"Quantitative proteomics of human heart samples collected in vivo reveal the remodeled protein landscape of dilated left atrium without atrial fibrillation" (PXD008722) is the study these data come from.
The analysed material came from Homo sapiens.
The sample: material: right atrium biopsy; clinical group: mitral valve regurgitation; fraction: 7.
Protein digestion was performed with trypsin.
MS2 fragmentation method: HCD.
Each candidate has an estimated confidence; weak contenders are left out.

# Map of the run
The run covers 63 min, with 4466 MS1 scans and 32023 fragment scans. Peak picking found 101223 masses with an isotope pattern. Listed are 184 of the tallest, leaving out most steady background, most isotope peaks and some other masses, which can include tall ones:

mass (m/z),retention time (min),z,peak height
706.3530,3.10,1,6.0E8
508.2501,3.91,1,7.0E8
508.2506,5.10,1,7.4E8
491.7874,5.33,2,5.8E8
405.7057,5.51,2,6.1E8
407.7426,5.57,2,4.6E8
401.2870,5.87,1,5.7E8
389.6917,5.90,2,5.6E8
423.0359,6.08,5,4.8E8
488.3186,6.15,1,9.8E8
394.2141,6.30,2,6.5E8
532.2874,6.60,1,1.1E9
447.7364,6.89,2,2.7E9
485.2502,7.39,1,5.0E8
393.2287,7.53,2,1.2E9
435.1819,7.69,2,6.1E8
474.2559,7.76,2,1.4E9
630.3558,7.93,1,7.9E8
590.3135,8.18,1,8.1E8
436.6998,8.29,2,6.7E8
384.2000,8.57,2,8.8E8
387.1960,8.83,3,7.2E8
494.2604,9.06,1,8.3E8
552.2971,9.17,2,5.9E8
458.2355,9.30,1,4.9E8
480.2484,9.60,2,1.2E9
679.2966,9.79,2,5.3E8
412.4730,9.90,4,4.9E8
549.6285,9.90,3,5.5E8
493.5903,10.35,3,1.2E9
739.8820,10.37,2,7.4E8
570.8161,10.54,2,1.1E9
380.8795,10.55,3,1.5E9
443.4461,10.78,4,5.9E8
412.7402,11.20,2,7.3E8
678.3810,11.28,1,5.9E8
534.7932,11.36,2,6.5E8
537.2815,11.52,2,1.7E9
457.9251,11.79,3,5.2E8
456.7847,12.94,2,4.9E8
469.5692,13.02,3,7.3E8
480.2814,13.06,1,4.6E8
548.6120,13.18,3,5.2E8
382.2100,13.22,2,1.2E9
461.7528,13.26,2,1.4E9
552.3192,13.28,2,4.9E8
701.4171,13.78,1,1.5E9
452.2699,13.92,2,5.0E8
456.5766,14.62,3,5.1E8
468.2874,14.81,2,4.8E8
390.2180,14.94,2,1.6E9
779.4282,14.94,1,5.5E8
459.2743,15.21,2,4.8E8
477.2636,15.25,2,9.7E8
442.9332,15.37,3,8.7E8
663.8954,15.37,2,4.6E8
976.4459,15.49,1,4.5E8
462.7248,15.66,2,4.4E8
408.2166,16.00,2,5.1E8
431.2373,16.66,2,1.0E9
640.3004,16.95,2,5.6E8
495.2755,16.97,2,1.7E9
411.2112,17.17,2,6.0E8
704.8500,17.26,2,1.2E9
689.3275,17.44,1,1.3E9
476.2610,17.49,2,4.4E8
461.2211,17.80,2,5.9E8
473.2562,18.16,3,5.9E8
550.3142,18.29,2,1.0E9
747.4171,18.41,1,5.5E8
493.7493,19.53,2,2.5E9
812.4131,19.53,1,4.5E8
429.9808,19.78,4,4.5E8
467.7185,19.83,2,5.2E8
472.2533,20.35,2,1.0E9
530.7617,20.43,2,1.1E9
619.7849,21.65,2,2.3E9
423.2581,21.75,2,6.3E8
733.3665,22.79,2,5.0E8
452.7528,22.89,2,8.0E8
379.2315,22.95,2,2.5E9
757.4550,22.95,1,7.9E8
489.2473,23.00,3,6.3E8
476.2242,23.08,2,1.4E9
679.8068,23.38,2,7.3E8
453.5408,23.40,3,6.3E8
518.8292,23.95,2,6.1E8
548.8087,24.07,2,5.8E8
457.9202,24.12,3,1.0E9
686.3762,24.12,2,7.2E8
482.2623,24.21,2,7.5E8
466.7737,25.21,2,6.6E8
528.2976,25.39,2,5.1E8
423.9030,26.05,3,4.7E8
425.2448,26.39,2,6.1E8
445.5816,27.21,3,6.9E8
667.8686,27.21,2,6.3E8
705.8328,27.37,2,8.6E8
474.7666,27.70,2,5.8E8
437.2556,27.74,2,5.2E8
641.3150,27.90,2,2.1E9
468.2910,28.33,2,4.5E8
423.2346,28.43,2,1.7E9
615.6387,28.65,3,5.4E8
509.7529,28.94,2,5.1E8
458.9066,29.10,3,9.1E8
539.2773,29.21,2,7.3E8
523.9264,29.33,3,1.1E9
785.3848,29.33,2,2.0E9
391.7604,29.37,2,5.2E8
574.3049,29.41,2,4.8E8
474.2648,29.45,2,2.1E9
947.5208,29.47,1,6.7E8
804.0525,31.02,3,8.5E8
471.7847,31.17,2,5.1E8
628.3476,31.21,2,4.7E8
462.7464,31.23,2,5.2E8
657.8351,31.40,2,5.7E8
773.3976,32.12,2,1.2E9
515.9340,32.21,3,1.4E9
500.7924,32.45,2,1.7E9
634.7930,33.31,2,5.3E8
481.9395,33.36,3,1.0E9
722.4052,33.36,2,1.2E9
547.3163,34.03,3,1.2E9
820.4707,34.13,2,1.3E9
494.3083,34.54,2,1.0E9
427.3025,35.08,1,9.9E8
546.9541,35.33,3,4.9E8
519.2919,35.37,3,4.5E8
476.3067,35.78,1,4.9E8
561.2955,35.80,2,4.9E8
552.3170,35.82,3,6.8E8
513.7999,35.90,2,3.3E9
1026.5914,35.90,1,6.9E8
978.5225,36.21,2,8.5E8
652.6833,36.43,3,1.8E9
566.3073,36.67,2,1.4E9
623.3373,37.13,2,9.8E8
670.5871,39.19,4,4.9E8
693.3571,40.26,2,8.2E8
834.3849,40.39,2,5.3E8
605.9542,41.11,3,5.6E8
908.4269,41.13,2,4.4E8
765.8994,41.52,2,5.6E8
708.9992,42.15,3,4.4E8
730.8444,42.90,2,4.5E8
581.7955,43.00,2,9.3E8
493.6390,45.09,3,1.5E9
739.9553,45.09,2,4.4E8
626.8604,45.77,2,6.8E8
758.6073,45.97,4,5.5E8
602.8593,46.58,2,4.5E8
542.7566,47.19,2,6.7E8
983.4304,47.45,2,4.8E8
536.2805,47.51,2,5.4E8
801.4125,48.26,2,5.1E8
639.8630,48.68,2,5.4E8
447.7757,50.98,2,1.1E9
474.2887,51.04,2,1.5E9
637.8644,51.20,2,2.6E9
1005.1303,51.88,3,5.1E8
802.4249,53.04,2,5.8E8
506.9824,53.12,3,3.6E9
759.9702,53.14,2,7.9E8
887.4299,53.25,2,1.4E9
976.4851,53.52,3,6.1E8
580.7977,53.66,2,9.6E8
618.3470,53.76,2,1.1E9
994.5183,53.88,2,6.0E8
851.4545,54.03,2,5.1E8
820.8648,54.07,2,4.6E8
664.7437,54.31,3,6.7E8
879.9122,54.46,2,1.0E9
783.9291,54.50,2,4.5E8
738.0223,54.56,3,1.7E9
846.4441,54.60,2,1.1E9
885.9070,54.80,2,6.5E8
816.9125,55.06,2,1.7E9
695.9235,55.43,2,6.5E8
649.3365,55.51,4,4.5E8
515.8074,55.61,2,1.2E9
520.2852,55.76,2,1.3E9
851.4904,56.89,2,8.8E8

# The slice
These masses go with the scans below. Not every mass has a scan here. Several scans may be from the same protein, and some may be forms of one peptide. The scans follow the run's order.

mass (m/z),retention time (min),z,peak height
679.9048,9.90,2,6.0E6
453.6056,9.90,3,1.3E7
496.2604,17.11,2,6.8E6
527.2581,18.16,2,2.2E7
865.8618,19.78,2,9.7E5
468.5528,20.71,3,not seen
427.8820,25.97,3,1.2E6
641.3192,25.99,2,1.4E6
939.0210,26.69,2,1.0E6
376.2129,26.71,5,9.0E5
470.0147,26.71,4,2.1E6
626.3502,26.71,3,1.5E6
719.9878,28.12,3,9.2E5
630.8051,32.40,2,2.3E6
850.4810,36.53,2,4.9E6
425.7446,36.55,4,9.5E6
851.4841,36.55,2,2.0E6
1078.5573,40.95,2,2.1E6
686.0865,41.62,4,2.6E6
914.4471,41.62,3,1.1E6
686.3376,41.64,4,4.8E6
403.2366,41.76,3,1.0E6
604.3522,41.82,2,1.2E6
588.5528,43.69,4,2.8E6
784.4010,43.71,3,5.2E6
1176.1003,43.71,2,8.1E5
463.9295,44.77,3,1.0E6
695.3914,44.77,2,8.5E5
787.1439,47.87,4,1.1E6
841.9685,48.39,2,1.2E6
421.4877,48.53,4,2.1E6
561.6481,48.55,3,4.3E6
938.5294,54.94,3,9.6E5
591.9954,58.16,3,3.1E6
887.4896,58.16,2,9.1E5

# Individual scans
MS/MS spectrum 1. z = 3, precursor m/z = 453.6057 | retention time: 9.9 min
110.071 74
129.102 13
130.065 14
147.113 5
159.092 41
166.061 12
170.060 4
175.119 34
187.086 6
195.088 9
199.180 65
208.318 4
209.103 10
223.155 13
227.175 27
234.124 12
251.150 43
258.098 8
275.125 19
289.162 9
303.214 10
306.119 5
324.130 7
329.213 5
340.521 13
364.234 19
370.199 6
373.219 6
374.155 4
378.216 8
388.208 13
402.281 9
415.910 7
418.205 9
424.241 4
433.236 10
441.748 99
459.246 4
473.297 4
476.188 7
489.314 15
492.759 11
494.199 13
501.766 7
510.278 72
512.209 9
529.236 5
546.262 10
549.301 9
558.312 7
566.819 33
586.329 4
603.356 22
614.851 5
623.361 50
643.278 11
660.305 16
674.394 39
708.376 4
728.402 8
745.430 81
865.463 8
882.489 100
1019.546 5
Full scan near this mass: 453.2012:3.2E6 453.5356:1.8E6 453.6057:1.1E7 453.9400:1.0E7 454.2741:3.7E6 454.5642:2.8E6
Likeliest peptide: ILLHHAANSVKR (99%)
Interpreted peaks: 175.119 y(1), 303.214 y(2), 402.281 y(3), 489.314 y(4), 603.356 y(5), 674.394 y(6), 745.430 y(7), 373.219 y(7)++, 882.489 y(8), 441.748 y(8)++, 1019.546 y(9), 510.278 y(9)++, 340.521 y(9)+++, 566.819 y(10)++, 378.216 y(10)+++, 623.361 y(11)++, 415.910 y(11)+++, 227.175 b(2), 586.329 y(5)-NH3, 728.402 y(7)-NH3, 865.463 y(8)-NH3, 433.236 y(8)-NH3++, 501.766 y(9)-NH3++, 558.312 y(10)-NH3++, 614.851 y(11)-NH3++, 199.180 a(2), 209.103 internal-HA, 223.155 internal-LH-CO, 251.150 internal-LH, 275.125 internal-HH, 364.234 internal-LLH, 388.208 internal-LHH, 459.246 internal-LHHA, 110.071 immonium H
Probably mixed in: HGESTWNQENR [z=3] - 195.088 b(2), 289.162 y(2), 324.130 b(3), 418.205 y(3), 512.209 b(5), 546.262 y(4), 660.305 y(5)

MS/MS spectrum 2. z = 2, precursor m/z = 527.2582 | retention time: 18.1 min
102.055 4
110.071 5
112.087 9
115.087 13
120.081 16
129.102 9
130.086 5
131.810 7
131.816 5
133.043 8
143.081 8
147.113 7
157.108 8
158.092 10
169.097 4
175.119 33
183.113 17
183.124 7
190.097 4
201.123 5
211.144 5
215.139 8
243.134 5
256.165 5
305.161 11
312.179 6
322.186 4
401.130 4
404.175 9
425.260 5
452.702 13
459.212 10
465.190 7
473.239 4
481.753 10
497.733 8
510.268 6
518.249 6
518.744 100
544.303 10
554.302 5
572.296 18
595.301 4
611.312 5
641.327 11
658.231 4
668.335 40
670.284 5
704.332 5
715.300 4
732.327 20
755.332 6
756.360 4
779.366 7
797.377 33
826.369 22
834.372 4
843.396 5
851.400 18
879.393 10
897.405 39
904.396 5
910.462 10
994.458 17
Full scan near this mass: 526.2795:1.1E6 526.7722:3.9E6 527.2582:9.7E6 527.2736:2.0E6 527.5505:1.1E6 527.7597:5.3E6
Likeliest peptide: RAAC[Carbamidomethyl]LC[Carbamidomethyl]FR (99%)
Interpreted peaks: 175.119 y(1), 322.186 y(2), 595.301 y(4), 755.332 y(5), 826.369 y(6), 897.405 y(7), 459.212 b(4), 572.296 b(5), 732.327 b(6), 879.393 b(7), 157.108 y(1)-H2O, 158.092 y(1)-NH3, 305.161 y(2)-NH3, 465.190 y(3)-NH3, 715.300 b(6)-NH3, 544.303 a(5), 704.332 a(6), 851.400 a(7), 518.249 precursor-H2O++, 518.744 precursor-NH3++, 112.087 immonium R-NH3, 120.081 immonium F, 133.043 immonium C(cam)
Probably mixed in: AALEGTATYR [z=2] - 143.081 b(2), 256.165 b(3), 510.268 y(4), 611.312 y(5), 668.335 y(6), 797.377 y(7), 910.462 y(8)

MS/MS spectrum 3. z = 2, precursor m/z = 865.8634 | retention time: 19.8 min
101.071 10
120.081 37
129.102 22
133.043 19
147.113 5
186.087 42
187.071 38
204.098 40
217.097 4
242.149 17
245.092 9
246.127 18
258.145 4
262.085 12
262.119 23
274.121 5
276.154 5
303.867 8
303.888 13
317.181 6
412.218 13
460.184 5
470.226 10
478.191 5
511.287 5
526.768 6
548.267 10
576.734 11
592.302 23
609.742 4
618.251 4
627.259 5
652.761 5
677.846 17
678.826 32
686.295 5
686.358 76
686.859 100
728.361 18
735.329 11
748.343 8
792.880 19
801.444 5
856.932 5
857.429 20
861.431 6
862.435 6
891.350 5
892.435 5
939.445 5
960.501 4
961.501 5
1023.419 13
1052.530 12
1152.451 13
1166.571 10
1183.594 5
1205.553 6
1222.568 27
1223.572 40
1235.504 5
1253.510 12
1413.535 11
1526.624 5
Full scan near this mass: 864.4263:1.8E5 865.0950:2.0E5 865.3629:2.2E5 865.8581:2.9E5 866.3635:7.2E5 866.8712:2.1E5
Likeliest peptide: FNSEKEC[Carbamidomethyl]QETC[Carbamidomethyl]IQG selected as M+1 (99%)
Interpreted peaks: 204.098 y(2), 317.181 y(3), 262.119 b(2), 478.191 b(4), 735.329 b(6), 1023.419 b(8), 1152.451 b(9), 576.734 b(9)++, 1253.510 b(10), 627.259 b(10)++, 1413.535 b(11), 1526.624 b(12), 186.087 y(2)-H2O, 187.071 y(2)-NH3, 245.092 b(2)-NH3, 460.184 b(4)-H2O, 1235.504 b(10)-H2O, 618.251 b(10)-H2O++, 101.071 immonium Q, 120.081 immonium F, 133.043 immonium C(cam)

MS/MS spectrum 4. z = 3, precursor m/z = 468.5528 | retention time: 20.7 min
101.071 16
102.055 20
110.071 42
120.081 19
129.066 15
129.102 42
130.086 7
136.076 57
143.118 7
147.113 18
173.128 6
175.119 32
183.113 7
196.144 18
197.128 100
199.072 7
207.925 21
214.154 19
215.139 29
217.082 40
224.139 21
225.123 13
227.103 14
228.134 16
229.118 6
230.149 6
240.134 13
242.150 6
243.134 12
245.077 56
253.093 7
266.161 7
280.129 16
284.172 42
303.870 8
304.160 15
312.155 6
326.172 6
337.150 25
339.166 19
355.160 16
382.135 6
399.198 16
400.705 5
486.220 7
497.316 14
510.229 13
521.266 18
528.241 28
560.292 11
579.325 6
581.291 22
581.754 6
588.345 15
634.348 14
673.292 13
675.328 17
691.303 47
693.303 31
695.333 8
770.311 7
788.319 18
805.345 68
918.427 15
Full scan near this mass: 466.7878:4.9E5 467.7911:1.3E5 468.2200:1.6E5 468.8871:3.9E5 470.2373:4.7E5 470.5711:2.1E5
Likeliest peptide: QLN[Deamidated]EINYEDHK (95%)
Interpreted peaks: 147.113 y(1), 284.172 y(2), 399.198 y(3), 528.241 y(4), 691.303 y(5), 805.345 y(6), 918.427 y(7), 581.754 y(9)++, 242.150 b(2), 486.220 b(4), 129.102 y(1)-H2O, 130.086 y(1)-NH3, 266.161 y(2)-H2O, 510.229 y(4)-H2O, 673.292 y(5)-H2O, 337.150 y(5)-H2O++, 788.319 y(6)-NH3, 224.139 b(2)-H2O, 225.123 b(2)-NH3, 339.166 b(3)-H2O, 581.291 b(5)-H2O, 695.333 b(6)-H2O, 101.071 a(1), 214.154 a(2), 215.139 internal-EI-CO, 217.082 internal-N[Deamidated]E-CO, 228.134 internal-IN, 229.118 internal-LN[Deamidated], 243.134 internal-EI, 245.077 internal-N[Deamidated]E, 253.093 internal-DH, 382.135 internal-EDH, 102.055 immonium E, 110.071 immonium H, 136.076 immonium Y

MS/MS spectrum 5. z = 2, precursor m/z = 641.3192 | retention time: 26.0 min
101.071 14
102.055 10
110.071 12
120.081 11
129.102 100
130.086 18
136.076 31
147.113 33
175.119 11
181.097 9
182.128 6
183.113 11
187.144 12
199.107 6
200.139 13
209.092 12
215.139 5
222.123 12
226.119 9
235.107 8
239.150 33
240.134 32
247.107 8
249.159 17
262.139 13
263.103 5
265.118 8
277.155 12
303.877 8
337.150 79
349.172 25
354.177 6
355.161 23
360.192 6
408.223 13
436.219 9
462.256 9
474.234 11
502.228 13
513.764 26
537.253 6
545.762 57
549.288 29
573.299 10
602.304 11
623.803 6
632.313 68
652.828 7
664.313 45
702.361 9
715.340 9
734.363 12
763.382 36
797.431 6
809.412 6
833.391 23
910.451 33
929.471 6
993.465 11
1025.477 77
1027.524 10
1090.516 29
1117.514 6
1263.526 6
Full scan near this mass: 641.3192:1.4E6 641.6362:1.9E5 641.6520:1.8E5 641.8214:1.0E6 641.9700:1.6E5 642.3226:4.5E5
Likeliest peptide: QKDFVDSLSDK (99%)
Interpreted peaks: 147.113 y(1), 262.139 y(2), 349.172 y(3), 462.256 y(4), 549.288 y(5), 664.313 y(6), 763.382 y(7), 910.451 y(8), 1025.477 y(9), 129.102 y(1)-H2O, 130.086 y(1)-NH3, 239.150 b(2)-H2O, 240.134 b(2)-NH3, 354.177 b(3)-H2O, 355.161 b(3)-NH3, 502.228 b(4)-NH3, 715.340 b(6)-H2O, 1117.514 b(10)-H2O, 101.071 a(1), 632.313 precursor-H2O++, 235.107 internal-DF-CO, 263.103 internal-DF, 120.081 immonium F

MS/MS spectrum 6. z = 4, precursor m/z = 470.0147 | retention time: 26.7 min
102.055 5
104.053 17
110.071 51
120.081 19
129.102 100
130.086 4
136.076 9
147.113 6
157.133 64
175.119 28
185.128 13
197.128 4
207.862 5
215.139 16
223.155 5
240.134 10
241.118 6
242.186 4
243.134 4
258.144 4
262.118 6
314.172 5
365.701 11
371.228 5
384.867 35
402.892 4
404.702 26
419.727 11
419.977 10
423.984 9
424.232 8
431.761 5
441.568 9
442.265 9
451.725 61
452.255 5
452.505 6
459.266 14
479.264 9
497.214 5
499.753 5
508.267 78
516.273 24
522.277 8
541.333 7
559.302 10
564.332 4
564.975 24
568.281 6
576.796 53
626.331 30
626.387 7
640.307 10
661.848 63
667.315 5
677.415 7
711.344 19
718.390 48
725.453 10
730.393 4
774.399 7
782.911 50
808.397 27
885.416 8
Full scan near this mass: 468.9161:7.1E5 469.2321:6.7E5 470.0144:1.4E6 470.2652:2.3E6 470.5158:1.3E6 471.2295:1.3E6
Likeliest peptide: ALKEIAVHIGDRDNAVR (99%)
Interpreted peaks: 175.119 y(1), 459.266 y(4), 730.393 y(6), 365.701 y(6)++, 451.725 y(8)++, 508.267 y(9)++, 576.796 y(10)++, 384.867 y(10)+++, 626.331 y(11)++, 661.848 y(12)++, 441.568 y(12)+++, 718.390 y(13)++, 479.264 y(13)+++, 782.911 y(14)++, 522.277 y(14)+++, 564.975 y(15)+++, 423.984 y(15)++++, 452.255 y(16)++++, 185.128 b(2), 442.265 b(4), 626.387 b(6), 725.453 b(7), 431.761 b(8)++, 885.416 y(8)-NH3, 499.753 y(9)-NH3++, 568.281 y(10)-NH3++, 774.399 y(14)-NH3++, 157.133 a(2), 215.139 internal-EI-CO, 240.134 internal-KE-H2O, 242.186 internal-LK, 243.134 internal-EI, 258.144 internal-KE, 314.172 internal-EIA, 371.228 internal-LKE, 102.055 immonium E, 110.071 immonium H, 424.232 y(15)++++ isotope, 452.505 y(16)++++ isotope

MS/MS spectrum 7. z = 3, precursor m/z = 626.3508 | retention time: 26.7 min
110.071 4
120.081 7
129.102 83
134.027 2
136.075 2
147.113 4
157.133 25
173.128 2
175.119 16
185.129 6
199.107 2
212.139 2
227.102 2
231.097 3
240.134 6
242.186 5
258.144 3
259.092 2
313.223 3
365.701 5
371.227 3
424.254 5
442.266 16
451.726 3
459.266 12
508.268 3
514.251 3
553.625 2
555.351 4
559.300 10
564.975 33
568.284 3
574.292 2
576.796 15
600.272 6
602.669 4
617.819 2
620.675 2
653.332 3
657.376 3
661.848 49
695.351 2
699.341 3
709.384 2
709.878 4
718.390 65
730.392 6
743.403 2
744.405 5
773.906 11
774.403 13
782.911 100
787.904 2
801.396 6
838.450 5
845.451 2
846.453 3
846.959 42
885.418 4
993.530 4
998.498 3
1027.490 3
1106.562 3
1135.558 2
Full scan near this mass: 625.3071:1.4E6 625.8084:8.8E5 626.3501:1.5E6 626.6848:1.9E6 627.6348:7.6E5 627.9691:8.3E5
The same neutral mass as scan 6, in a different charge state and at about the same time. The peaks in common include scan 6's y(6)++, y(8)++, y(9)++, y(10)++, y(12)++, y(13)++, y(14)++ and y(15)+++.
Likeliest peptide: ALKEIAVHIGDRDNAVR (99%)
Interpreted peaks: 175.119 y(1), 459.266 y(4), 574.292 y(5), 730.392 y(6), 365.701 y(6)++, 451.726 y(8)++, 508.268 y(9)++, 576.796 y(10)++, 661.848 y(12)++, 718.390 y(13)++, 782.911 y(14)++, 846.959 y(15)++, 564.975 y(15)+++, 602.669 y(16)+++, 185.129 b(2), 313.223 b(3), 442.266 b(4), 555.351 b(5), 885.418 y(8)-NH3, 998.498 y(9)-NH3, 1135.558 y(10)-NH3, 568.284 y(10)-NH3++, 617.819 y(11)-NH3++, 653.332 y(12)-NH3++, 709.384 y(13)-H2O++, 773.906 y(14)-H2O++, 774.403 y(14)-NH3++, 838.450 y(15)-NH3++, 424.254 b(4)-H2O, 157.133 a(2), 620.675 precursor-NH3+++, 240.134 internal-KE-H2O, 242.186 internal-LK, 258.144 internal-KE, 371.227 internal-LKE, 110.071 immonium H

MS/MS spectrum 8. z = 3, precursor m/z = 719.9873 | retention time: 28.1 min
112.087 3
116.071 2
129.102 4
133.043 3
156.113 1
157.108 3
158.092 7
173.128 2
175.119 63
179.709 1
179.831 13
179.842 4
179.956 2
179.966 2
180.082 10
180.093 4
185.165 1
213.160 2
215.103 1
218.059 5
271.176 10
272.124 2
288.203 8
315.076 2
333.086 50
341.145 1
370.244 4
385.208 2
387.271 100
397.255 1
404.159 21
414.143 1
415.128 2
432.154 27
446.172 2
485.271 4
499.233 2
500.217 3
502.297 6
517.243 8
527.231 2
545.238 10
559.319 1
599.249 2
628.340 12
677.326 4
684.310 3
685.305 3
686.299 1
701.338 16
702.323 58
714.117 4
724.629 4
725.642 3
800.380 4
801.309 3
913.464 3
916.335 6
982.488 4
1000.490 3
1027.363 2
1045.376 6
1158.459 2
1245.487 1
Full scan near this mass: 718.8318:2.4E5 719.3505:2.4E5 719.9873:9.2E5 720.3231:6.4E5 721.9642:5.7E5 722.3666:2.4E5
Likeliest peptide: KPAESETGLSLEDSDC[Carbamidomethyl]YEK (90%)
Interpreted peaks: 599.249 y(4), 801.309 y(6), 916.335 y(7), 1045.376 y(8), 1158.459 y(9), 1245.487 y(10), 800.380 b(8), 913.464 b(9), 1000.490 b(10), 129.102 y(1)-H2O, 1027.363 y(8)-H2O, 982.488 b(10)-H2O, 133.043 immonium C(cam)

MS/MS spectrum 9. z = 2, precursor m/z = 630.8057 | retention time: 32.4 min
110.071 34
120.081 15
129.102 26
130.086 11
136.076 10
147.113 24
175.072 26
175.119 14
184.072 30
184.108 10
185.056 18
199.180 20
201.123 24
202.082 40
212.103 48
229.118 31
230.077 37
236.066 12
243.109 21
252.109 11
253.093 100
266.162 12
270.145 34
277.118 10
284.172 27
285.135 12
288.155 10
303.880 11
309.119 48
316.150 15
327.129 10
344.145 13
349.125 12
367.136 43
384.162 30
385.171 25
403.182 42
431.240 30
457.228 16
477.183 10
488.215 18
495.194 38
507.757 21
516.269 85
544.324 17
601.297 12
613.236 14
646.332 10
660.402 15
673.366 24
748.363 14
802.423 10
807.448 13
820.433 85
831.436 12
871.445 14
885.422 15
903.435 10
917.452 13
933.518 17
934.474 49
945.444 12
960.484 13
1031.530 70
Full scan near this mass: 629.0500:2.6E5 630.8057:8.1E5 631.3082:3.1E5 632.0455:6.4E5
Likeliest peptide: NDPNFEIFHK (99%)
Interpreted peaks: 147.113 y(1), 284.172 y(2), 431.240 y(3), 544.324 y(4), 673.366 y(5), 820.433 y(6), 934.474 y(7), 1031.530 y(8), 516.269 y(8)++, 230.077 b(2), 327.129 b(3), 129.102 y(1)-H2O, 130.086 y(1)-NH3, 266.162 y(2)-H2O, 802.423 y(6)-H2O, 917.452 y(7)-NH3, 507.757 y(8)-NH3++, 309.119 b(3)-H2O, 202.082 a(2), 184.108 internal-PN-CO, 212.103 internal-PN, 277.118 internal-FE, 285.135 internal-FH, 488.215 internal-PNFE, 601.297 internal-PNFEI, 748.363 internal-PNFEIF, 110.071 immonium H, 120.081 immonium F

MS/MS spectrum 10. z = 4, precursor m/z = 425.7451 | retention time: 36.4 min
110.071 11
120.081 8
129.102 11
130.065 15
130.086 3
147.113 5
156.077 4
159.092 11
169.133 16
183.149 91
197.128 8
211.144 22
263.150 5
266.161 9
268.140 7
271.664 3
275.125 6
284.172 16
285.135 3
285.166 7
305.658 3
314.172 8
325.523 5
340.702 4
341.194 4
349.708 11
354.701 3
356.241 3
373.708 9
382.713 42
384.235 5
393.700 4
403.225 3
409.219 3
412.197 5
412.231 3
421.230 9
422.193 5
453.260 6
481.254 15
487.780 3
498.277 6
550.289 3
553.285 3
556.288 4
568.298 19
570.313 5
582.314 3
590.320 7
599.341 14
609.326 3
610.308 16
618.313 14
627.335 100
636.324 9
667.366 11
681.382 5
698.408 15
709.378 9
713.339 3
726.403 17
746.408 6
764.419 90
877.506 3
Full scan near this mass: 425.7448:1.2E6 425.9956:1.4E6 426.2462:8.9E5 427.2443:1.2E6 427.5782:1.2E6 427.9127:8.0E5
Likeliest peptide: QRVWGVPIPVFHHK (99%)
Interpreted peaks: 147.113 y(1), 284.172 y(2), 421.230 y(3), 568.298 y(4), 667.366 y(5), 764.419 y(6), 382.713 y(6)++, 877.506 y(7), 487.780 y(8)++, 325.523 y(8)+++, 285.166 b(2), 384.235 b(3), 570.313 b(4), 627.335 b(5), 314.172 b(5)++, 726.403 b(6), 412.231 b(7)++, 129.102 y(1)-H2O, 130.086 y(1)-NH3, 266.161 y(2)-H2O, 550.289 y(4)-H2O, 268.140 b(2)-NH3, 553.285 b(4)-NH3, 609.326 b(5)-H2O, 610.308 b(5)-NH3, 305.658 b(5)-NH3++, 709.378 b(6)-NH3, 354.701 b(6)-H2O++, 403.225 b(7)-H2O++, 356.241 a(3), 599.341 a(5), 698.408 a(6), 169.133 internal-VP-CO, 183.149 internal-PI-CO, 197.128 internal-VP, 211.144 internal-PI, 275.125 internal-HH, 285.135 internal-FH, 422.193 internal-FHH, 481.254 internal-PVFH, 618.313 internal-PVFHH, 110.071 immonium H, 120.081 immonium F, 159.092 immonium W

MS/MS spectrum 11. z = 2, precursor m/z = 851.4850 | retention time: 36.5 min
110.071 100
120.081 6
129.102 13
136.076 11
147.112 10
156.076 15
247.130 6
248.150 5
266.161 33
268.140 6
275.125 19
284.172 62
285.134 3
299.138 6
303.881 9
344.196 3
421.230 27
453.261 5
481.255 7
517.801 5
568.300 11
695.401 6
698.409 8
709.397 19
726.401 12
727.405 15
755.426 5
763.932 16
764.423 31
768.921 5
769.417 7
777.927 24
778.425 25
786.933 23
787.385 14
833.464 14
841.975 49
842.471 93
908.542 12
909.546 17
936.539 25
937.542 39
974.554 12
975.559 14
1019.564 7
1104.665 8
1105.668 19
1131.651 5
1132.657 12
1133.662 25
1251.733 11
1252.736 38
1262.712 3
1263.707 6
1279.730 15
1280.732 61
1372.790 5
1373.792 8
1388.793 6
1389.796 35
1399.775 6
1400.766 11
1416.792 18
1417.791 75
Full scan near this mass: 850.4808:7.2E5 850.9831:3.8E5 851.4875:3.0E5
Likeliest peptide: QRVWGVPIPVFHHK selected as M+2 (90%)
Interpreted peaks: 147.112 y(1), 284.172 y(2), 421.230 y(3), 568.300 y(4), 764.423 y(6), 974.554 y(8), 726.401 b(6), 936.539 b(8), 1132.657 b(10), 1279.730 b(11), 1416.792 b(12), 129.102 y(1)-H2O, 266.161 y(2)-H2O, 268.140 b(2)-NH3, 1262.712 b(11)-NH3, 768.921 b(13)-NH3++, 698.409 a(6), 908.542 a(8), 1104.665 a(10), 1251.733 a(11), 1388.793 a(12), 344.196 internal-PVF, 481.255 internal-PVFH, 110.071 immonium H, 120.081 immonium F, 727.405 b(6) isotope, 769.417 b(13)-NH3++ isotope, 909.546 a(8) isotope, 937.542 b(8) isotope, 975.559 y(8) isotope, 1105.668 a(10) isotope, 1133.662 b(10) isotope, 1252.736 a(11) isotope, 1263.707 b(11)-NH3 isotope, 1280.732 b(11) isotope, 1389.796 a(12) isotope, 1417.791 b(12) isotope

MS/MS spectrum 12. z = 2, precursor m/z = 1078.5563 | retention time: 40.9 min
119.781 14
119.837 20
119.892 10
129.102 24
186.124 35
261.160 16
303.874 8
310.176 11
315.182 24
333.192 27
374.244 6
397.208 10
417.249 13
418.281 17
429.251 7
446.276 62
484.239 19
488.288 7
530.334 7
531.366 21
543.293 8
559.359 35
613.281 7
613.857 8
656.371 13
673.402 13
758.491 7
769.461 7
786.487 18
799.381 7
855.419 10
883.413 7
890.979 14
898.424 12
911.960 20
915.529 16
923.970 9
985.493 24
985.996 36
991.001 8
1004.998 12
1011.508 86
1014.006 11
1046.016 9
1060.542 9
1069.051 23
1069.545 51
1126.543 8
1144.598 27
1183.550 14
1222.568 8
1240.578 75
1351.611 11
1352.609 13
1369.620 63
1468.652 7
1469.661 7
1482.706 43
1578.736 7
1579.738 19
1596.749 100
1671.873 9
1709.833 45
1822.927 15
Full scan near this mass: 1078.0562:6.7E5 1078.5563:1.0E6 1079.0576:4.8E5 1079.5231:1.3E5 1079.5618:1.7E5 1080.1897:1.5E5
Likeliest peptide: GKFLINLEGGDIREESSYK selected as M+1 (99%)
Interpreted peaks: 310.176 y(2), 397.208 y(3), 484.239 y(4), 613.281 y(5), 898.424 y(7), 1011.508 y(8), 1126.543 y(9), 1183.550 y(10), 1240.578 y(11), 1369.620 y(12), 1482.706 y(13), 1596.749 y(14), 1709.833 y(15), 855.419 y(15)++, 1822.927 y(16), 911.960 y(16)++, 985.493 y(17)++, 186.124 b(2), 333.192 b(3), 446.276 b(4), 559.359 b(5), 673.402 b(6), 786.487 b(7), 915.529 b(8), 1144.598 b(11), 1671.873 b(15), 1004.998 b(18)++, 129.102 y(1)-H2O, 1222.568 y(11)-H2O, 1351.611 y(12)-H2O, 1578.736 y(14)-H2O, 315.182 b(3)-H2O, 429.251 b(4)-NH3, 656.371 b(6)-NH3, 769.461 b(7)-NH3, 418.281 a(4), 531.366 a(5), 758.491 a(7), 1069.051 precursor-H2O++, 1069.545 precursor-NH3++, 261.160 internal-FL, 374.244 internal-FLI, 488.288 internal-FLIN, 985.996 y(17)++ isotope, 1352.609 y(12)-H2O isotope, 1579.738 y(14)-H2O isotope

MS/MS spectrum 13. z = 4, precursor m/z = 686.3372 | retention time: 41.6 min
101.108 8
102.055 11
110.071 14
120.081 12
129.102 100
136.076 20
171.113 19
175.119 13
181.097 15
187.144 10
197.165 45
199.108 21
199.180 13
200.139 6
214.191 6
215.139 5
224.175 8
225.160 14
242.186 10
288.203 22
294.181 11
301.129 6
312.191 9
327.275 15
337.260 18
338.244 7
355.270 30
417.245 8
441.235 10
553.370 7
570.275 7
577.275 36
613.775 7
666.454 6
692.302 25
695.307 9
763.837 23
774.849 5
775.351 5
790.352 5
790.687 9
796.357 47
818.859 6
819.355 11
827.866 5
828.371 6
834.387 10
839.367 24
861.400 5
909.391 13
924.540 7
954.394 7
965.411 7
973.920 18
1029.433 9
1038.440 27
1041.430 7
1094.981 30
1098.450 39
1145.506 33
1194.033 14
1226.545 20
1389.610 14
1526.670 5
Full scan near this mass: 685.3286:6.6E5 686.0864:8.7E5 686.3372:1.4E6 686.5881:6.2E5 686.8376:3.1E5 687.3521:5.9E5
Likeliest peptide: KIIPTLEEYQHYKGSDFDC[Carbamidomethyl]ELR selected as M+1 (99%)
Interpreted peaks: 175.119 y(1), 288.203 y(2), 417.245 y(3), 577.275 y(4), 692.302 y(5), 839.367 y(6), 954.394 y(7), 1041.430 y(8), 1098.450 y(9), 1226.545 y(10), 613.775 y(10)++, 1389.610 y(11), 695.307 y(11)++, 1526.670 y(12), 763.837 y(12)++, 827.866 y(13)++, 909.391 y(14)++, 973.920 y(15)++, 1038.440 y(16)++, 1094.981 y(17)++, 1145.506 y(18)++, 1194.033 y(19)++, 796.357 y(19)+++, 242.186 b(2), 355.270 b(3), 553.370 b(5), 666.454 b(6), 924.540 b(8), 818.859 y(13)-H2O++, 819.355 y(13)-NH3++, 965.411 y(15)-NH3++, 1029.433 y(16)-H2O++, 224.175 b(2)-H2O, 225.160 b(2)-NH3, 337.260 b(3)-H2O, 338.244 b(3)-NH3, 101.108 a(1), 214.191 a(2), 327.275 a(3), 171.113 internal-PT-CO, 181.097 internal-PT-H2O, 187.144 internal-TL-CO, 199.108 internal-PT, 215.139 internal-TL, 294.181 internal-IPT-H2O, 301.129 internal-HY, 312.191 internal-IPT, 441.235 internal-PTLE, 570.275 internal-PTLEE, 102.055 immonium E, 110.071 immonium H, 120.081 immonium F, 136.076 immonium Y, 828.371 y(13)++ isotope

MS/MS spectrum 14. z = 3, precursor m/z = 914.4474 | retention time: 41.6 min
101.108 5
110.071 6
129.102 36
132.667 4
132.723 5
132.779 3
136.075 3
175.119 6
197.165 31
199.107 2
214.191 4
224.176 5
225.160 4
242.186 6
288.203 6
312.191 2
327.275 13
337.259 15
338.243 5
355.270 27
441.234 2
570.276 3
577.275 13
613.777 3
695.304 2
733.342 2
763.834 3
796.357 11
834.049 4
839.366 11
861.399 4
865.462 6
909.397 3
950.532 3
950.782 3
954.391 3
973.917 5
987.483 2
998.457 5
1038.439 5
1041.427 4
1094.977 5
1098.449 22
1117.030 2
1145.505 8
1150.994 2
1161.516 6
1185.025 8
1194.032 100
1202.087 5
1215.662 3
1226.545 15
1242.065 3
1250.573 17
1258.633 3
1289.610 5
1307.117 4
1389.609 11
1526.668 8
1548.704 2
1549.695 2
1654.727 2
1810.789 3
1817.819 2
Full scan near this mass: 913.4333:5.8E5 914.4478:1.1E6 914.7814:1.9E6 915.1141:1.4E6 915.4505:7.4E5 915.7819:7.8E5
Likeliest peptide: KIIPTLEEYQHYKGSDFDC[Carbamidomethyl]ELR (99%)
Interpreted peaks: 175.119 y(1), 288.203 y(2), 577.275 y(4), 839.366 y(6), 954.391 y(7), 1041.427 y(8), 1098.449 y(9), 1226.545 y(10), 613.777 y(10)++, 1389.609 y(11), 695.304 y(11)++, 1526.668 y(12), 763.834 y(12)++, 1654.727 y(13), 909.397 y(14)++, 973.917 y(15)++, 1038.439 y(16)++, 1094.977 y(17)++, 1145.505 y(18)++, 1194.032 y(19)++, 796.357 y(19)+++, 1250.573 y(20)++, 834.049 y(20)+++, 1307.117 y(21)++, 242.186 b(2), 355.270 b(3), 1215.662 b(10), 1185.025 y(19)-H2O++, 1242.065 y(20)-NH3++, 224.176 b(2)-H2O, 225.160 b(2)-NH3, 337.259 b(3)-H2O, 338.243 b(3)-NH3, 101.108 a(1), 214.191 a(2), 327.275 a(3), 199.107 internal-PT, 312.191 internal-IPT, 441.234 internal-PTLE, 570.276 internal-PTLEE, 733.342 internal-PTLEEY, 110.071 immonium H, 136.075 immonium Y

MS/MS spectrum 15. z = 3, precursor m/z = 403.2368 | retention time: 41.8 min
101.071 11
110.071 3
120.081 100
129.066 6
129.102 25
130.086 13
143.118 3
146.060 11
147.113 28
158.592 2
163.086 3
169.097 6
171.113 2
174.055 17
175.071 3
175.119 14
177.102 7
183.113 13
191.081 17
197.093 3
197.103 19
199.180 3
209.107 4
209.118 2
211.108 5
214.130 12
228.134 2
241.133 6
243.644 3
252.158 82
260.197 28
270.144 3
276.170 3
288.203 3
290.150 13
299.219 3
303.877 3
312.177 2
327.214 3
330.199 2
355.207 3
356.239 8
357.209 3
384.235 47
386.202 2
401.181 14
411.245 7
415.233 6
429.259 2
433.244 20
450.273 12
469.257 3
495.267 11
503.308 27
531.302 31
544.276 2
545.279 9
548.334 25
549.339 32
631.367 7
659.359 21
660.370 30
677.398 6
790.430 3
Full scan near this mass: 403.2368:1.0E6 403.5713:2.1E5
Likeliest peptide: GRLGFQVW[Trp->Kynurenin]LK (90%)
Interpreted peaks: 147.113 y(1), 260.197 y(2), 450.273 y(3), 549.339 y(4), 677.398 y(5), 214.130 b(2), 327.214 b(3), 384.235 b(4), 531.302 b(5), 659.359 b(6), 129.102 y(1)-H2O, 130.086 y(1)-NH3, 433.244 y(3)-NH3, 660.370 y(5)-NH3, 197.103 b(2)-NH3, 299.219 a(3), 356.239 a(4), 503.308 a(5), 631.367 a(6), 143.118 internal-LG-CO, 171.113 internal-LG, 228.134 internal-QV, 290.150 internal-VW[Trp->Kynurenin], 101.071 immonium Q, 120.081 immonium F

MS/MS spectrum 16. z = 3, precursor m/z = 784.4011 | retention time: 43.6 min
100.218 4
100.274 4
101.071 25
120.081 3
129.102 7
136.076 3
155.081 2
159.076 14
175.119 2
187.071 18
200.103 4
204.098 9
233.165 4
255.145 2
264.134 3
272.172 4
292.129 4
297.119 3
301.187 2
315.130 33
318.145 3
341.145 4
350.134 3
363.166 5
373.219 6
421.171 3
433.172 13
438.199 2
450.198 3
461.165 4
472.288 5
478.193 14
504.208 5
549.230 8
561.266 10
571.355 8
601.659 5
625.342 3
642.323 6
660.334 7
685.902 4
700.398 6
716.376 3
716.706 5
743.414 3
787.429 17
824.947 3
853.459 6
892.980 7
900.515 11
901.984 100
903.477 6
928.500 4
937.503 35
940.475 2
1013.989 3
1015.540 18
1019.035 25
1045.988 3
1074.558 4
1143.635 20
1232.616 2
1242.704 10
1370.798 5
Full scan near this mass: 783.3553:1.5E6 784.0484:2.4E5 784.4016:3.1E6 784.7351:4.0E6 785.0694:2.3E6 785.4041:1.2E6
Likeliest peptide: DAQYAPGYDKVKDISEVVTPR (99%)
Interpreted peaks: 175.119 y(1), 272.172 y(2), 373.219 y(3), 472.288 y(4), 571.355 y(5), 700.398 y(6), 787.429 y(7), 900.515 y(8), 1015.540 y(9), 1143.635 y(10), 1242.704 y(11), 1370.798 y(12), 685.902 y(12)++, 743.414 y(13)++, 824.947 y(14)++, 853.459 y(15)++, 901.984 y(16)++, 937.503 y(17)++, 1019.035 y(18)++, 187.071 b(2), 315.130 b(3), 478.193 b(4), 549.230 b(5), 255.145 y(2)-NH3, 892.980 y(16)-H2O++, 928.500 y(17)-H2O++, 1074.558 y(19)-NH3++, 297.119 b(3)-H2O, 461.165 b(4)-NH3, 159.076 a(2), 450.198 a(4), 155.081 internal-PG, 200.103 internal-AQ, 264.134 internal-QY-CO, 292.129 internal-QY, 318.145 internal-PGY, 363.166 internal-AQY, 433.172 internal-PGYD, 561.266 internal-PGYDK, 660.334 internal-PGYDKV, 101.071 immonium Q, 136.076 immonium Y

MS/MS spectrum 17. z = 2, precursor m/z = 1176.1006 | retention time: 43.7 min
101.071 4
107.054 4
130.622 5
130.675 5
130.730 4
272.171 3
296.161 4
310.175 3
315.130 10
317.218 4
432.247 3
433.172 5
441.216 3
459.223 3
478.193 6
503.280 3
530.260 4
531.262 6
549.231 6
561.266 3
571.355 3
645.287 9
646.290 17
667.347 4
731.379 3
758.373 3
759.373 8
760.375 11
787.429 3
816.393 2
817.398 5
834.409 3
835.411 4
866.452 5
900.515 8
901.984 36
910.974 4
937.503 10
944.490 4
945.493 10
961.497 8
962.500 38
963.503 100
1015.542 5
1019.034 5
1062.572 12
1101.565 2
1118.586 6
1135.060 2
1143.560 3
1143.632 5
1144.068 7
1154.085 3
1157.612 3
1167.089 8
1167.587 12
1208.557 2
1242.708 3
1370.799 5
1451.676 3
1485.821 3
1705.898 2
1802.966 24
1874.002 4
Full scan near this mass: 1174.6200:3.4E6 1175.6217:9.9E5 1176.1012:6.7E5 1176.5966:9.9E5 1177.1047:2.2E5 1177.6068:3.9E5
The same neutral mass as scan 16, in a different charge state and at about the same time. Recurring here: scan 16's y(8), y(9), y(10), y(11), y(12), y(16)++, y(17)++ and y(18)++.
Likeliest peptide: DAQYAPGYDKVKDISEVVTPR (99%)
Interpreted peaks: 272.171 y(2), 571.355 y(5), 787.429 y(7), 900.515 y(8), 1015.542 y(9), 1143.632 y(10), 1242.708 y(11), 1370.799 y(12), 1485.821 y(13), 1705.898 y(15), 1802.966 y(16), 901.984 y(16)++, 1874.002 y(17), 937.503 y(17)++, 1019.034 y(18)++, 1118.586 y(20)++, 315.130 b(3), 478.193 b(4), 549.231 b(5), 1208.557 b(11), 1451.676 b(13), 817.398 b(15)-H2O++, 1167.089 precursor-H2O++, 1167.587 precursor-NH3++, 433.172 internal-PGYD, 561.266 internal-PGYDK, 101.071 immonium Q

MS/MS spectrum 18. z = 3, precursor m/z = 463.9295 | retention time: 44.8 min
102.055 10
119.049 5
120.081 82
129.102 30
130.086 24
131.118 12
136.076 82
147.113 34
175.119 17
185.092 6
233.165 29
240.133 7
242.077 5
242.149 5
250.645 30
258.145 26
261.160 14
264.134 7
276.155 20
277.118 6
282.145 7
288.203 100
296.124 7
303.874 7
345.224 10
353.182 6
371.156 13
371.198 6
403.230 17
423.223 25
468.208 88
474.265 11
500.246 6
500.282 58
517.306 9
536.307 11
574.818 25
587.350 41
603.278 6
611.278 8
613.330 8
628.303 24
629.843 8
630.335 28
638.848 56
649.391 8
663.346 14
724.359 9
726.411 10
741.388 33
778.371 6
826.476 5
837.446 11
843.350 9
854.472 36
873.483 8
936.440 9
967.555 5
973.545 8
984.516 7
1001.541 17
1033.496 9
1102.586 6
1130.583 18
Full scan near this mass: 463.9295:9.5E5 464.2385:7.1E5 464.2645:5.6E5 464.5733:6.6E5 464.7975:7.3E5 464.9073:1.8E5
Likeliest peptide: IQDRLDILFEK (98%)
Interpreted peaks: 147.113 y(1), 276.155 y(2), 423.223 y(3), 536.307 y(4), 649.391 y(5), 517.306 y(8)++, 574.818 y(9)++, 638.848 y(10)++, 242.149 b(2), 741.388 b(6), 371.198 b(6)++, 854.472 b(7), 967.555 b(8), 129.102 y(1)-H2O, 130.086 y(1)-NH3, 258.145 y(2)-H2O, 629.843 y(10)-H2O++, 630.335 y(10)-NH3++, 724.359 b(6)-NH3, 837.446 b(7)-NH3, 613.330 b(10)-H2O++, 826.476 a(7), 500.246 internal-DRLD, 102.055 immonium E, 120.081 immonium F
Probably mixed in: LFPPSADYPDLR [z=3] - 175.119 y(1), 261.160 b(2), 288.203 y(2), 403.230 y(3), 500.282 y(4), 663.346 y(5), 778.371 y(6), 936.440 y(8), 1033.496 y(9)

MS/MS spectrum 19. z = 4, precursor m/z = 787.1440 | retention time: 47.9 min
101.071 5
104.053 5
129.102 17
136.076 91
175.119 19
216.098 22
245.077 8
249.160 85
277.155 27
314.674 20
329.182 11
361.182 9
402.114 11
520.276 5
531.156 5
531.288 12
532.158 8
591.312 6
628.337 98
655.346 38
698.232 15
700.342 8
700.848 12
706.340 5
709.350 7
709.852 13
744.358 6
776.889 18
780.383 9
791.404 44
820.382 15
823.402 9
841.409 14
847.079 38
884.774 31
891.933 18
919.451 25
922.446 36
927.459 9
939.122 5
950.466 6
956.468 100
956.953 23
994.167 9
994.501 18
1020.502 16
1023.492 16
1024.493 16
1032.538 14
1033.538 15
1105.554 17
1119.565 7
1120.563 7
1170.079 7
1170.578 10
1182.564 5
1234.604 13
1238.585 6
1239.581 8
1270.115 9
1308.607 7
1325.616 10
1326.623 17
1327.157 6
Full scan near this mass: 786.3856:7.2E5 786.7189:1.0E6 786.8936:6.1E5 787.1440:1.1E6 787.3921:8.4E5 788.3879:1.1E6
Likeliest peptide: YLSQLAEEGLKETEGADSPRPEDSGIVPR selected as M+2 (99%)
Interpreted peaks: 175.119 y(1), 655.346 y(12)++, 776.889 y(15)++, 841.409 y(16)++, 891.933 y(17)++, 1020.502 y(19)++, 1105.554 y(21)++, 1170.079 y(22)++, 780.383 y(22)+++, 1234.604 y(23)++, 823.402 y(23)+++, 1270.115 y(24)++, 847.079 y(24)+++, 884.774 y(25)+++, 927.459 y(26)+++, 994.167 y(28)+++, 277.155 b(2), 249.160 a(2), 216.098 internal-SQ, 245.077 internal-ED, 329.182 internal-LSQ, 101.071 immonium Q, 136.076 immonium Y, 994.501 y(28)+++ isotope, 1170.578 y(22)++ isotope

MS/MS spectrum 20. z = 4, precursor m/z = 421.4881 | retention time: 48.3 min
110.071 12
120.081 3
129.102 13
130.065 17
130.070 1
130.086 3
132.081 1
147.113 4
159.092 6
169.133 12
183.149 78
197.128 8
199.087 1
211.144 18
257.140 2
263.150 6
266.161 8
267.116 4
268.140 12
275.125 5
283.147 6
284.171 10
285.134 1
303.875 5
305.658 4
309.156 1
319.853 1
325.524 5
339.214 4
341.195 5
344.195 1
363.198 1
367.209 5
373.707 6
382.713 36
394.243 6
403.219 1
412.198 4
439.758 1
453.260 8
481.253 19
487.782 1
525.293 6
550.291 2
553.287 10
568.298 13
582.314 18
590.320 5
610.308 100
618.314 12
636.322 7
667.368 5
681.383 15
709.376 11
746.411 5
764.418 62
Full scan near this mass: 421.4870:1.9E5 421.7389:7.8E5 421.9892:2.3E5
Compared with scan 10, this peptide measures about 17.03 Da lighter. Recurring here: that scan's y(1), y(2), y(4), y(5), y(6), y(6)++, y(8)++ and y(8)+++. Moved by the same mass, divided by the ion's charge: scan 10's b(2) to 268.140, b(3) to 367.209, b(4) to 553.287, b(5) to 610.308, b(5)++ to 305.658.
Likeliest peptide: [Gln->pyro-Glu]-QRVWGVPIPVFHHK (99%)
Interpreted peaks: 147.113 y(1), 284.171 y(2), 568.298 y(4), 667.368 y(5), 764.418 y(6), 382.713 y(6)++, 487.782 y(8)++, 325.524 y(8)+++, 268.140 b(2), 367.209 b(3), 553.287 b(4), 610.308 b(5), 305.658 b(5)++, 709.376 b(6), 129.102 y(1)-H2O, 130.086 y(1)-NH3, 266.161 y(2)-H2O, 403.219 y(3)-H2O, 550.291 y(4)-H2O, 339.214 a(3), 525.293 a(4), 582.314 a(5), 681.383 a(6), 169.133 internal-VP-CO, 183.149 internal-PI-CO, 197.128 internal-VP, 211.144 internal-PI, 257.140 internal-FH-CO, 275.125 internal-HH, 285.134 internal-FH, 344.195 internal-PVF, 481.253 internal-PVFH, 618.314 internal-PVFHH, 110.071 immonium H, 120.081 immonium F, 159.092 immonium W

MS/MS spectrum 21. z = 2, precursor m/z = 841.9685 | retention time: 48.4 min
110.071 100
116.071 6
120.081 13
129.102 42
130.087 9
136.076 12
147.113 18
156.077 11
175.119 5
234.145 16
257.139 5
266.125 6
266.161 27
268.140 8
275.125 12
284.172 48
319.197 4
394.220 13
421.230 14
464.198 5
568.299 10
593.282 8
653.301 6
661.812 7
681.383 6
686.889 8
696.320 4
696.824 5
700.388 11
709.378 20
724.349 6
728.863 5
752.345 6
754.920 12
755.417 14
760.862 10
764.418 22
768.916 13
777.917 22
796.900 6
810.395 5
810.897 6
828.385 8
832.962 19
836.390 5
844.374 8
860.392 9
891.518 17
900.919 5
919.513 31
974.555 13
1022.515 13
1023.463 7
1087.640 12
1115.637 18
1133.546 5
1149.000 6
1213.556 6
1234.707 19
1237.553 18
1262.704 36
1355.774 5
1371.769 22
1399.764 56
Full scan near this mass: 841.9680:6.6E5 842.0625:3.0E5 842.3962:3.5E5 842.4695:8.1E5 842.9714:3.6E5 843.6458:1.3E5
The same neutral mass as scan 20, in a different charge state and at about the same time. Recurring here: scan 20's b(2), b(6), y(1), y(2), y(4) and y(6).
Likeliest peptide: [Gln->pyro-Glu]-QRVWGVPIPVFHHK (99%)
Interpreted peaks: 147.113 y(1), 284.172 y(2), 421.230 y(3), 568.299 y(4), 764.418 y(6), 974.555 y(8), 268.140 b(2), 709.378 b(6), 919.513 b(8), 1115.637 b(10), 1262.704 b(11), 1399.764 b(12), 700.388 b(12)++, 768.916 b(13)++, 129.102 y(1)-H2O, 130.087 y(1)-NH3, 266.161 y(2)-H2O, 593.282 b(5)-NH3, 681.383 a(6), 891.518 a(8), 1087.640 a(10), 1234.707 a(11), 1371.769 a(12), 832.962 precursor-H2O++, 275.125 internal-HH, 110.071 immonium H, 120.081 immonium F
Probably mixed in: TREYFYYVDHQGQLFLDDSK [z=3] - 234.145 y(2), 464.198 y(4), 724.349 y(6), 860.392 b(6), 1022.515 y(9), 1023.463 b(7), 1237.553 b(9)

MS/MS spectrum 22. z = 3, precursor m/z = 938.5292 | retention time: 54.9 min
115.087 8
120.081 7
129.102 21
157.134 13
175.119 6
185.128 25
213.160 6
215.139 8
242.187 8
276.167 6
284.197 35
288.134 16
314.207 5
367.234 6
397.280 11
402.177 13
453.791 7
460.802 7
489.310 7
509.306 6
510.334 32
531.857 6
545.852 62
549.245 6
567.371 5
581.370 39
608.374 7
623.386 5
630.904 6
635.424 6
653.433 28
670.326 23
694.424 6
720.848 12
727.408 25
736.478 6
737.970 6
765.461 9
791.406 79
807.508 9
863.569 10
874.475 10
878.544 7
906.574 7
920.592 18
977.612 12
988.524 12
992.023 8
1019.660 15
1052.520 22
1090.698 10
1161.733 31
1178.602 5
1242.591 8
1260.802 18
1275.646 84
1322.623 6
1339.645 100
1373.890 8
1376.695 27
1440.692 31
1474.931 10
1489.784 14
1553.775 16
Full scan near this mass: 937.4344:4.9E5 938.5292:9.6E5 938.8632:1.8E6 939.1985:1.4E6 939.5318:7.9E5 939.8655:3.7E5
Likeliest peptide: ALVLKQPIGVAAVITPW[Trp->Kynurenin]NFPSAM[Oxidation]ITR (85%); ALVLKQPIGVAAVITPW[Trp->Kynurenin]NFP[Oxidation]SAMITR (5%)
The fragments leave the site open.
Interpreted peaks (best match): 175.119 y(1), 276.167 y(2), 791.406 y(7), 1052.520 y(9), 1242.591 y(10), 1339.645 y(11), 670.326 y(11)++, 1440.692 y(12), 720.848 y(12)++, 1553.775 y(13), 185.128 b(2), 284.197 b(3), 397.280 b(4), 653.433 b(6), 863.569 b(8), 920.592 b(9), 460.802 b(9)++, 1019.660 b(10), 510.334 b(10)++, 1090.698 b(11), 545.852 b(11)++, 1161.733 b(12), 581.370 b(12)++, 1260.802 b(13), 630.904 b(13)++, 1373.890 b(14), 1474.931 b(15), 737.970 b(15)++, 727.408 y(7)-CH4SO, 874.475 y(8)-CH4SO, 988.524 y(9)-CH4SO, 1275.646 y(11)-CH4SO, 1322.623 y(11)-NH3, 1376.695 y(12)-CH4SO, 1489.784 y(13)-CH4SO, 635.424 b(6)-H2O, 367.234 b(7)-NH3++, 157.134 a(2), 213.160 internal-LV, 215.139 internal-IT, 242.187 internal-LK, 288.134 internal-PW[Trp->Kynurenin], 314.207 internal-VIT, 402.177 internal-PW[Trp->Kynurenin]N, 509.306 internal-PIGVAA, 549.245 internal-PW[Trp->Kynurenin]NF, 120.081 immonium F

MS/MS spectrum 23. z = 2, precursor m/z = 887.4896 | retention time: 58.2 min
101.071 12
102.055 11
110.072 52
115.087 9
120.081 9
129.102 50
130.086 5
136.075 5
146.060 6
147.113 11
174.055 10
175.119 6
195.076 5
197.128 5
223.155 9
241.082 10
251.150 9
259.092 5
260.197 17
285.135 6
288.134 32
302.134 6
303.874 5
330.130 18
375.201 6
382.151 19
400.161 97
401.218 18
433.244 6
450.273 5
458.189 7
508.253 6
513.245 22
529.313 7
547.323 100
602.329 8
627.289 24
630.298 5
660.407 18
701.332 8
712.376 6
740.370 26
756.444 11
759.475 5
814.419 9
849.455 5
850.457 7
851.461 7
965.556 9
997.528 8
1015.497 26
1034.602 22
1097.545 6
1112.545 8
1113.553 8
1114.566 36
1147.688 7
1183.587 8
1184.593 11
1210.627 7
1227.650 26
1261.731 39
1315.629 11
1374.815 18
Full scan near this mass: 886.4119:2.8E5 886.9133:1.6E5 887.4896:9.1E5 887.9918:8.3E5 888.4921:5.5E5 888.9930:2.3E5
Likeliest peptide: DFHINLFQVLPW[Trp->Kynurenin]LK (90%)
Interpreted peaks: 147.113 y(1), 260.197 y(2), 450.273 y(3), 547.323 y(4), 660.407 y(5), 759.475 y(6), 1034.602 y(8), 1147.688 y(9), 1261.731 y(10), 1374.815 y(11), 756.444 y(12)++, 400.161 b(3), 513.245 b(4), 627.289 b(5), 740.370 b(6), 1015.497 b(8), 508.253 b(8)++, 1114.566 b(9), 1227.650 b(10), 129.102 y(1)-H2O, 130.086 y(1)-NH3, 433.244 y(3)-NH3, 529.313 y(4)-H2O, 382.151 b(3)-H2O, 1097.545 b(9)-NH3, 1210.627 b(10)-NH3, 712.376 a(6), 223.155 internal-HI-CO, 251.150 internal-HI, 285.135 internal-FH, 288.134 internal-PW[Trp->Kynurenin], 375.201 internal-NLF, 401.218 internal-LPW[Trp->Kynurenin], 101.071 immonium Q, 110.072 immonium H, 120.081 immonium F

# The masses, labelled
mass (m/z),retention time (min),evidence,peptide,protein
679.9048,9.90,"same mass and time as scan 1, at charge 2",ILLHHAANSVKR,ALDH5A1
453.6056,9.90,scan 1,ILLHHAANSVKR,ALDH5A1
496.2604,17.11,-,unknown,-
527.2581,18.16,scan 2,RAAC[Carbamidomethyl]LC[Carbamidomethyl]FR,NUDT4 (or a close relative)
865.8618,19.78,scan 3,FNSEKEC[Carbamidomethyl]QETC[Carbamidomethyl]IQG selected as M+1,COL28A1
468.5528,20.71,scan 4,QLN[Deamidated]EINYEDHK,CFB
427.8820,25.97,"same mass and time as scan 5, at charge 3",QKDFVDSLSDK,COL28A1
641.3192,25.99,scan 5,QKDFVDSLSDK,COL28A1
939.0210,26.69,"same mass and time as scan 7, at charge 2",ALKEIAVHIGDRDNAVR,CKAP5
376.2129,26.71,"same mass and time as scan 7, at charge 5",ALKEIAVHIGDRDNAVR,CKAP5
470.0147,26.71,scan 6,ALKEIAVHIGDRDNAVR,CKAP5
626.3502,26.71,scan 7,ALKEIAVHIGDRDNAVR,CKAP5
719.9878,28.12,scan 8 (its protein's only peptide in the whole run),KPAESETGLSLEDSDC[Carbamidomethyl]YEK,RBM20 (rests on one peptide)
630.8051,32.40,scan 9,NDPNFEIFHK,COL28A1
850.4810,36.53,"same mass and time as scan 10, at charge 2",QRVWGVPIPVFHHK,IARS2
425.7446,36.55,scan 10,QRVWGVPIPVFHHK,IARS2
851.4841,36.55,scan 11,QRVWGVPIPVFHHK selected as M+2,IARS2
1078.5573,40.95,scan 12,GKFLINLEGGDIREESSYK selected as M+1,IARS2
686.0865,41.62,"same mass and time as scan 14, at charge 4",KIIPTLEEYQHYKGSDFDC[Carbamidomethyl]ELR,a variant or close relative of HNRNPK
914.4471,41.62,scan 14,KIIPTLEEYQHYKGSDFDC[Carbamidomethyl]ELR,a variant or close relative of HNRNPK
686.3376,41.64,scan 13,KIIPTLEEYQHYKGSDFDC[Carbamidomethyl]ELR selected as M+1,a variant or close relative of HNRNPK
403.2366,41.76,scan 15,GRLGFQVW[Trp->Kynurenin]LK,TAGLN
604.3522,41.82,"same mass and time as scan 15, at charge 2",GRLGFQVW[Trp->Kynurenin]LK,TAGLN
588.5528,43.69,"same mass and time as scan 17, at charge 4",DAQYAPGYDKVKDISEVVTPR,CFB
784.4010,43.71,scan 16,DAQYAPGYDKVKDISEVVTPR,CFB
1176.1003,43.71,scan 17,DAQYAPGYDKVKDISEVVTPR,CFB
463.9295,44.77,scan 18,IQDRLDILFEK,COL28A1
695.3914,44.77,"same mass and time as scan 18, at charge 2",IQDRLDILFEK,COL28A1
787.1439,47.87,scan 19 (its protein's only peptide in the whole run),YLSQLAEEGLKETEGADSPRPEDSGIVPR selected as M+2,RBM20 (rests on one peptide)
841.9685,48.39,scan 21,[Gln->pyro-Glu]-QRVWGVPIPVFHHK,IARS2
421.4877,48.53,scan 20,[Gln->pyro-Glu]-QRVWGVPIPVFHHK,IARS2
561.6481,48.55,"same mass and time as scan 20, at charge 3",[Gln->pyro-Glu]-QRVWGVPIPVFHHK,IARS2
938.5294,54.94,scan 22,ALVLKQPIGVAAVITPW[Trp->Kynurenin]NFPSAM[Oxidation]ITR (site uncertain),ALDH5A1
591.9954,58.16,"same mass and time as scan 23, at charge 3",DFHINLFQVLPW[Trp->Kynurenin]LK,CFB
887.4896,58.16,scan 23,DFHINLFQVLPW[Trp->Kynurenin]LK,CFB

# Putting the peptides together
- Scans 1 and 22: 2 peptides of Succinate-semialdehyde dehydrogenase, mitochondrial (ALDH5A1, P51649). These scans cover residues 188-213 and 291-302 of its 535 residues.
- Scans 3, 5, 9 and 18: 4 peptides of Collagen alpha-1(XXVIII) chain (COL28A1, Q2UY09). These scans cover residues 67-77, 223-233, 938-947 and 1112-1125 of its 1125 residues.
- Scans 4, 16, 17 and 23: 3 peptides of Complement factor B (CFB, P00751). These scans cover residues 338-348, 659-679 and 740-753 of its 764 residues.
- Scans 8 and 19: 2 peptides of RNA-binding protein 20 (RBM20, Q5T481). These scans cover residues 1009-1027 and 1193-1221 of its 1227 residues.
- Scans 10, 11, 12, 20 and 21: 2 peptides of Isoleucine--tRNA ligase, mitochondrial (IARS2, Q9NSE4). These scans cover residues 525-538 and 958-976 of its 1012 residues.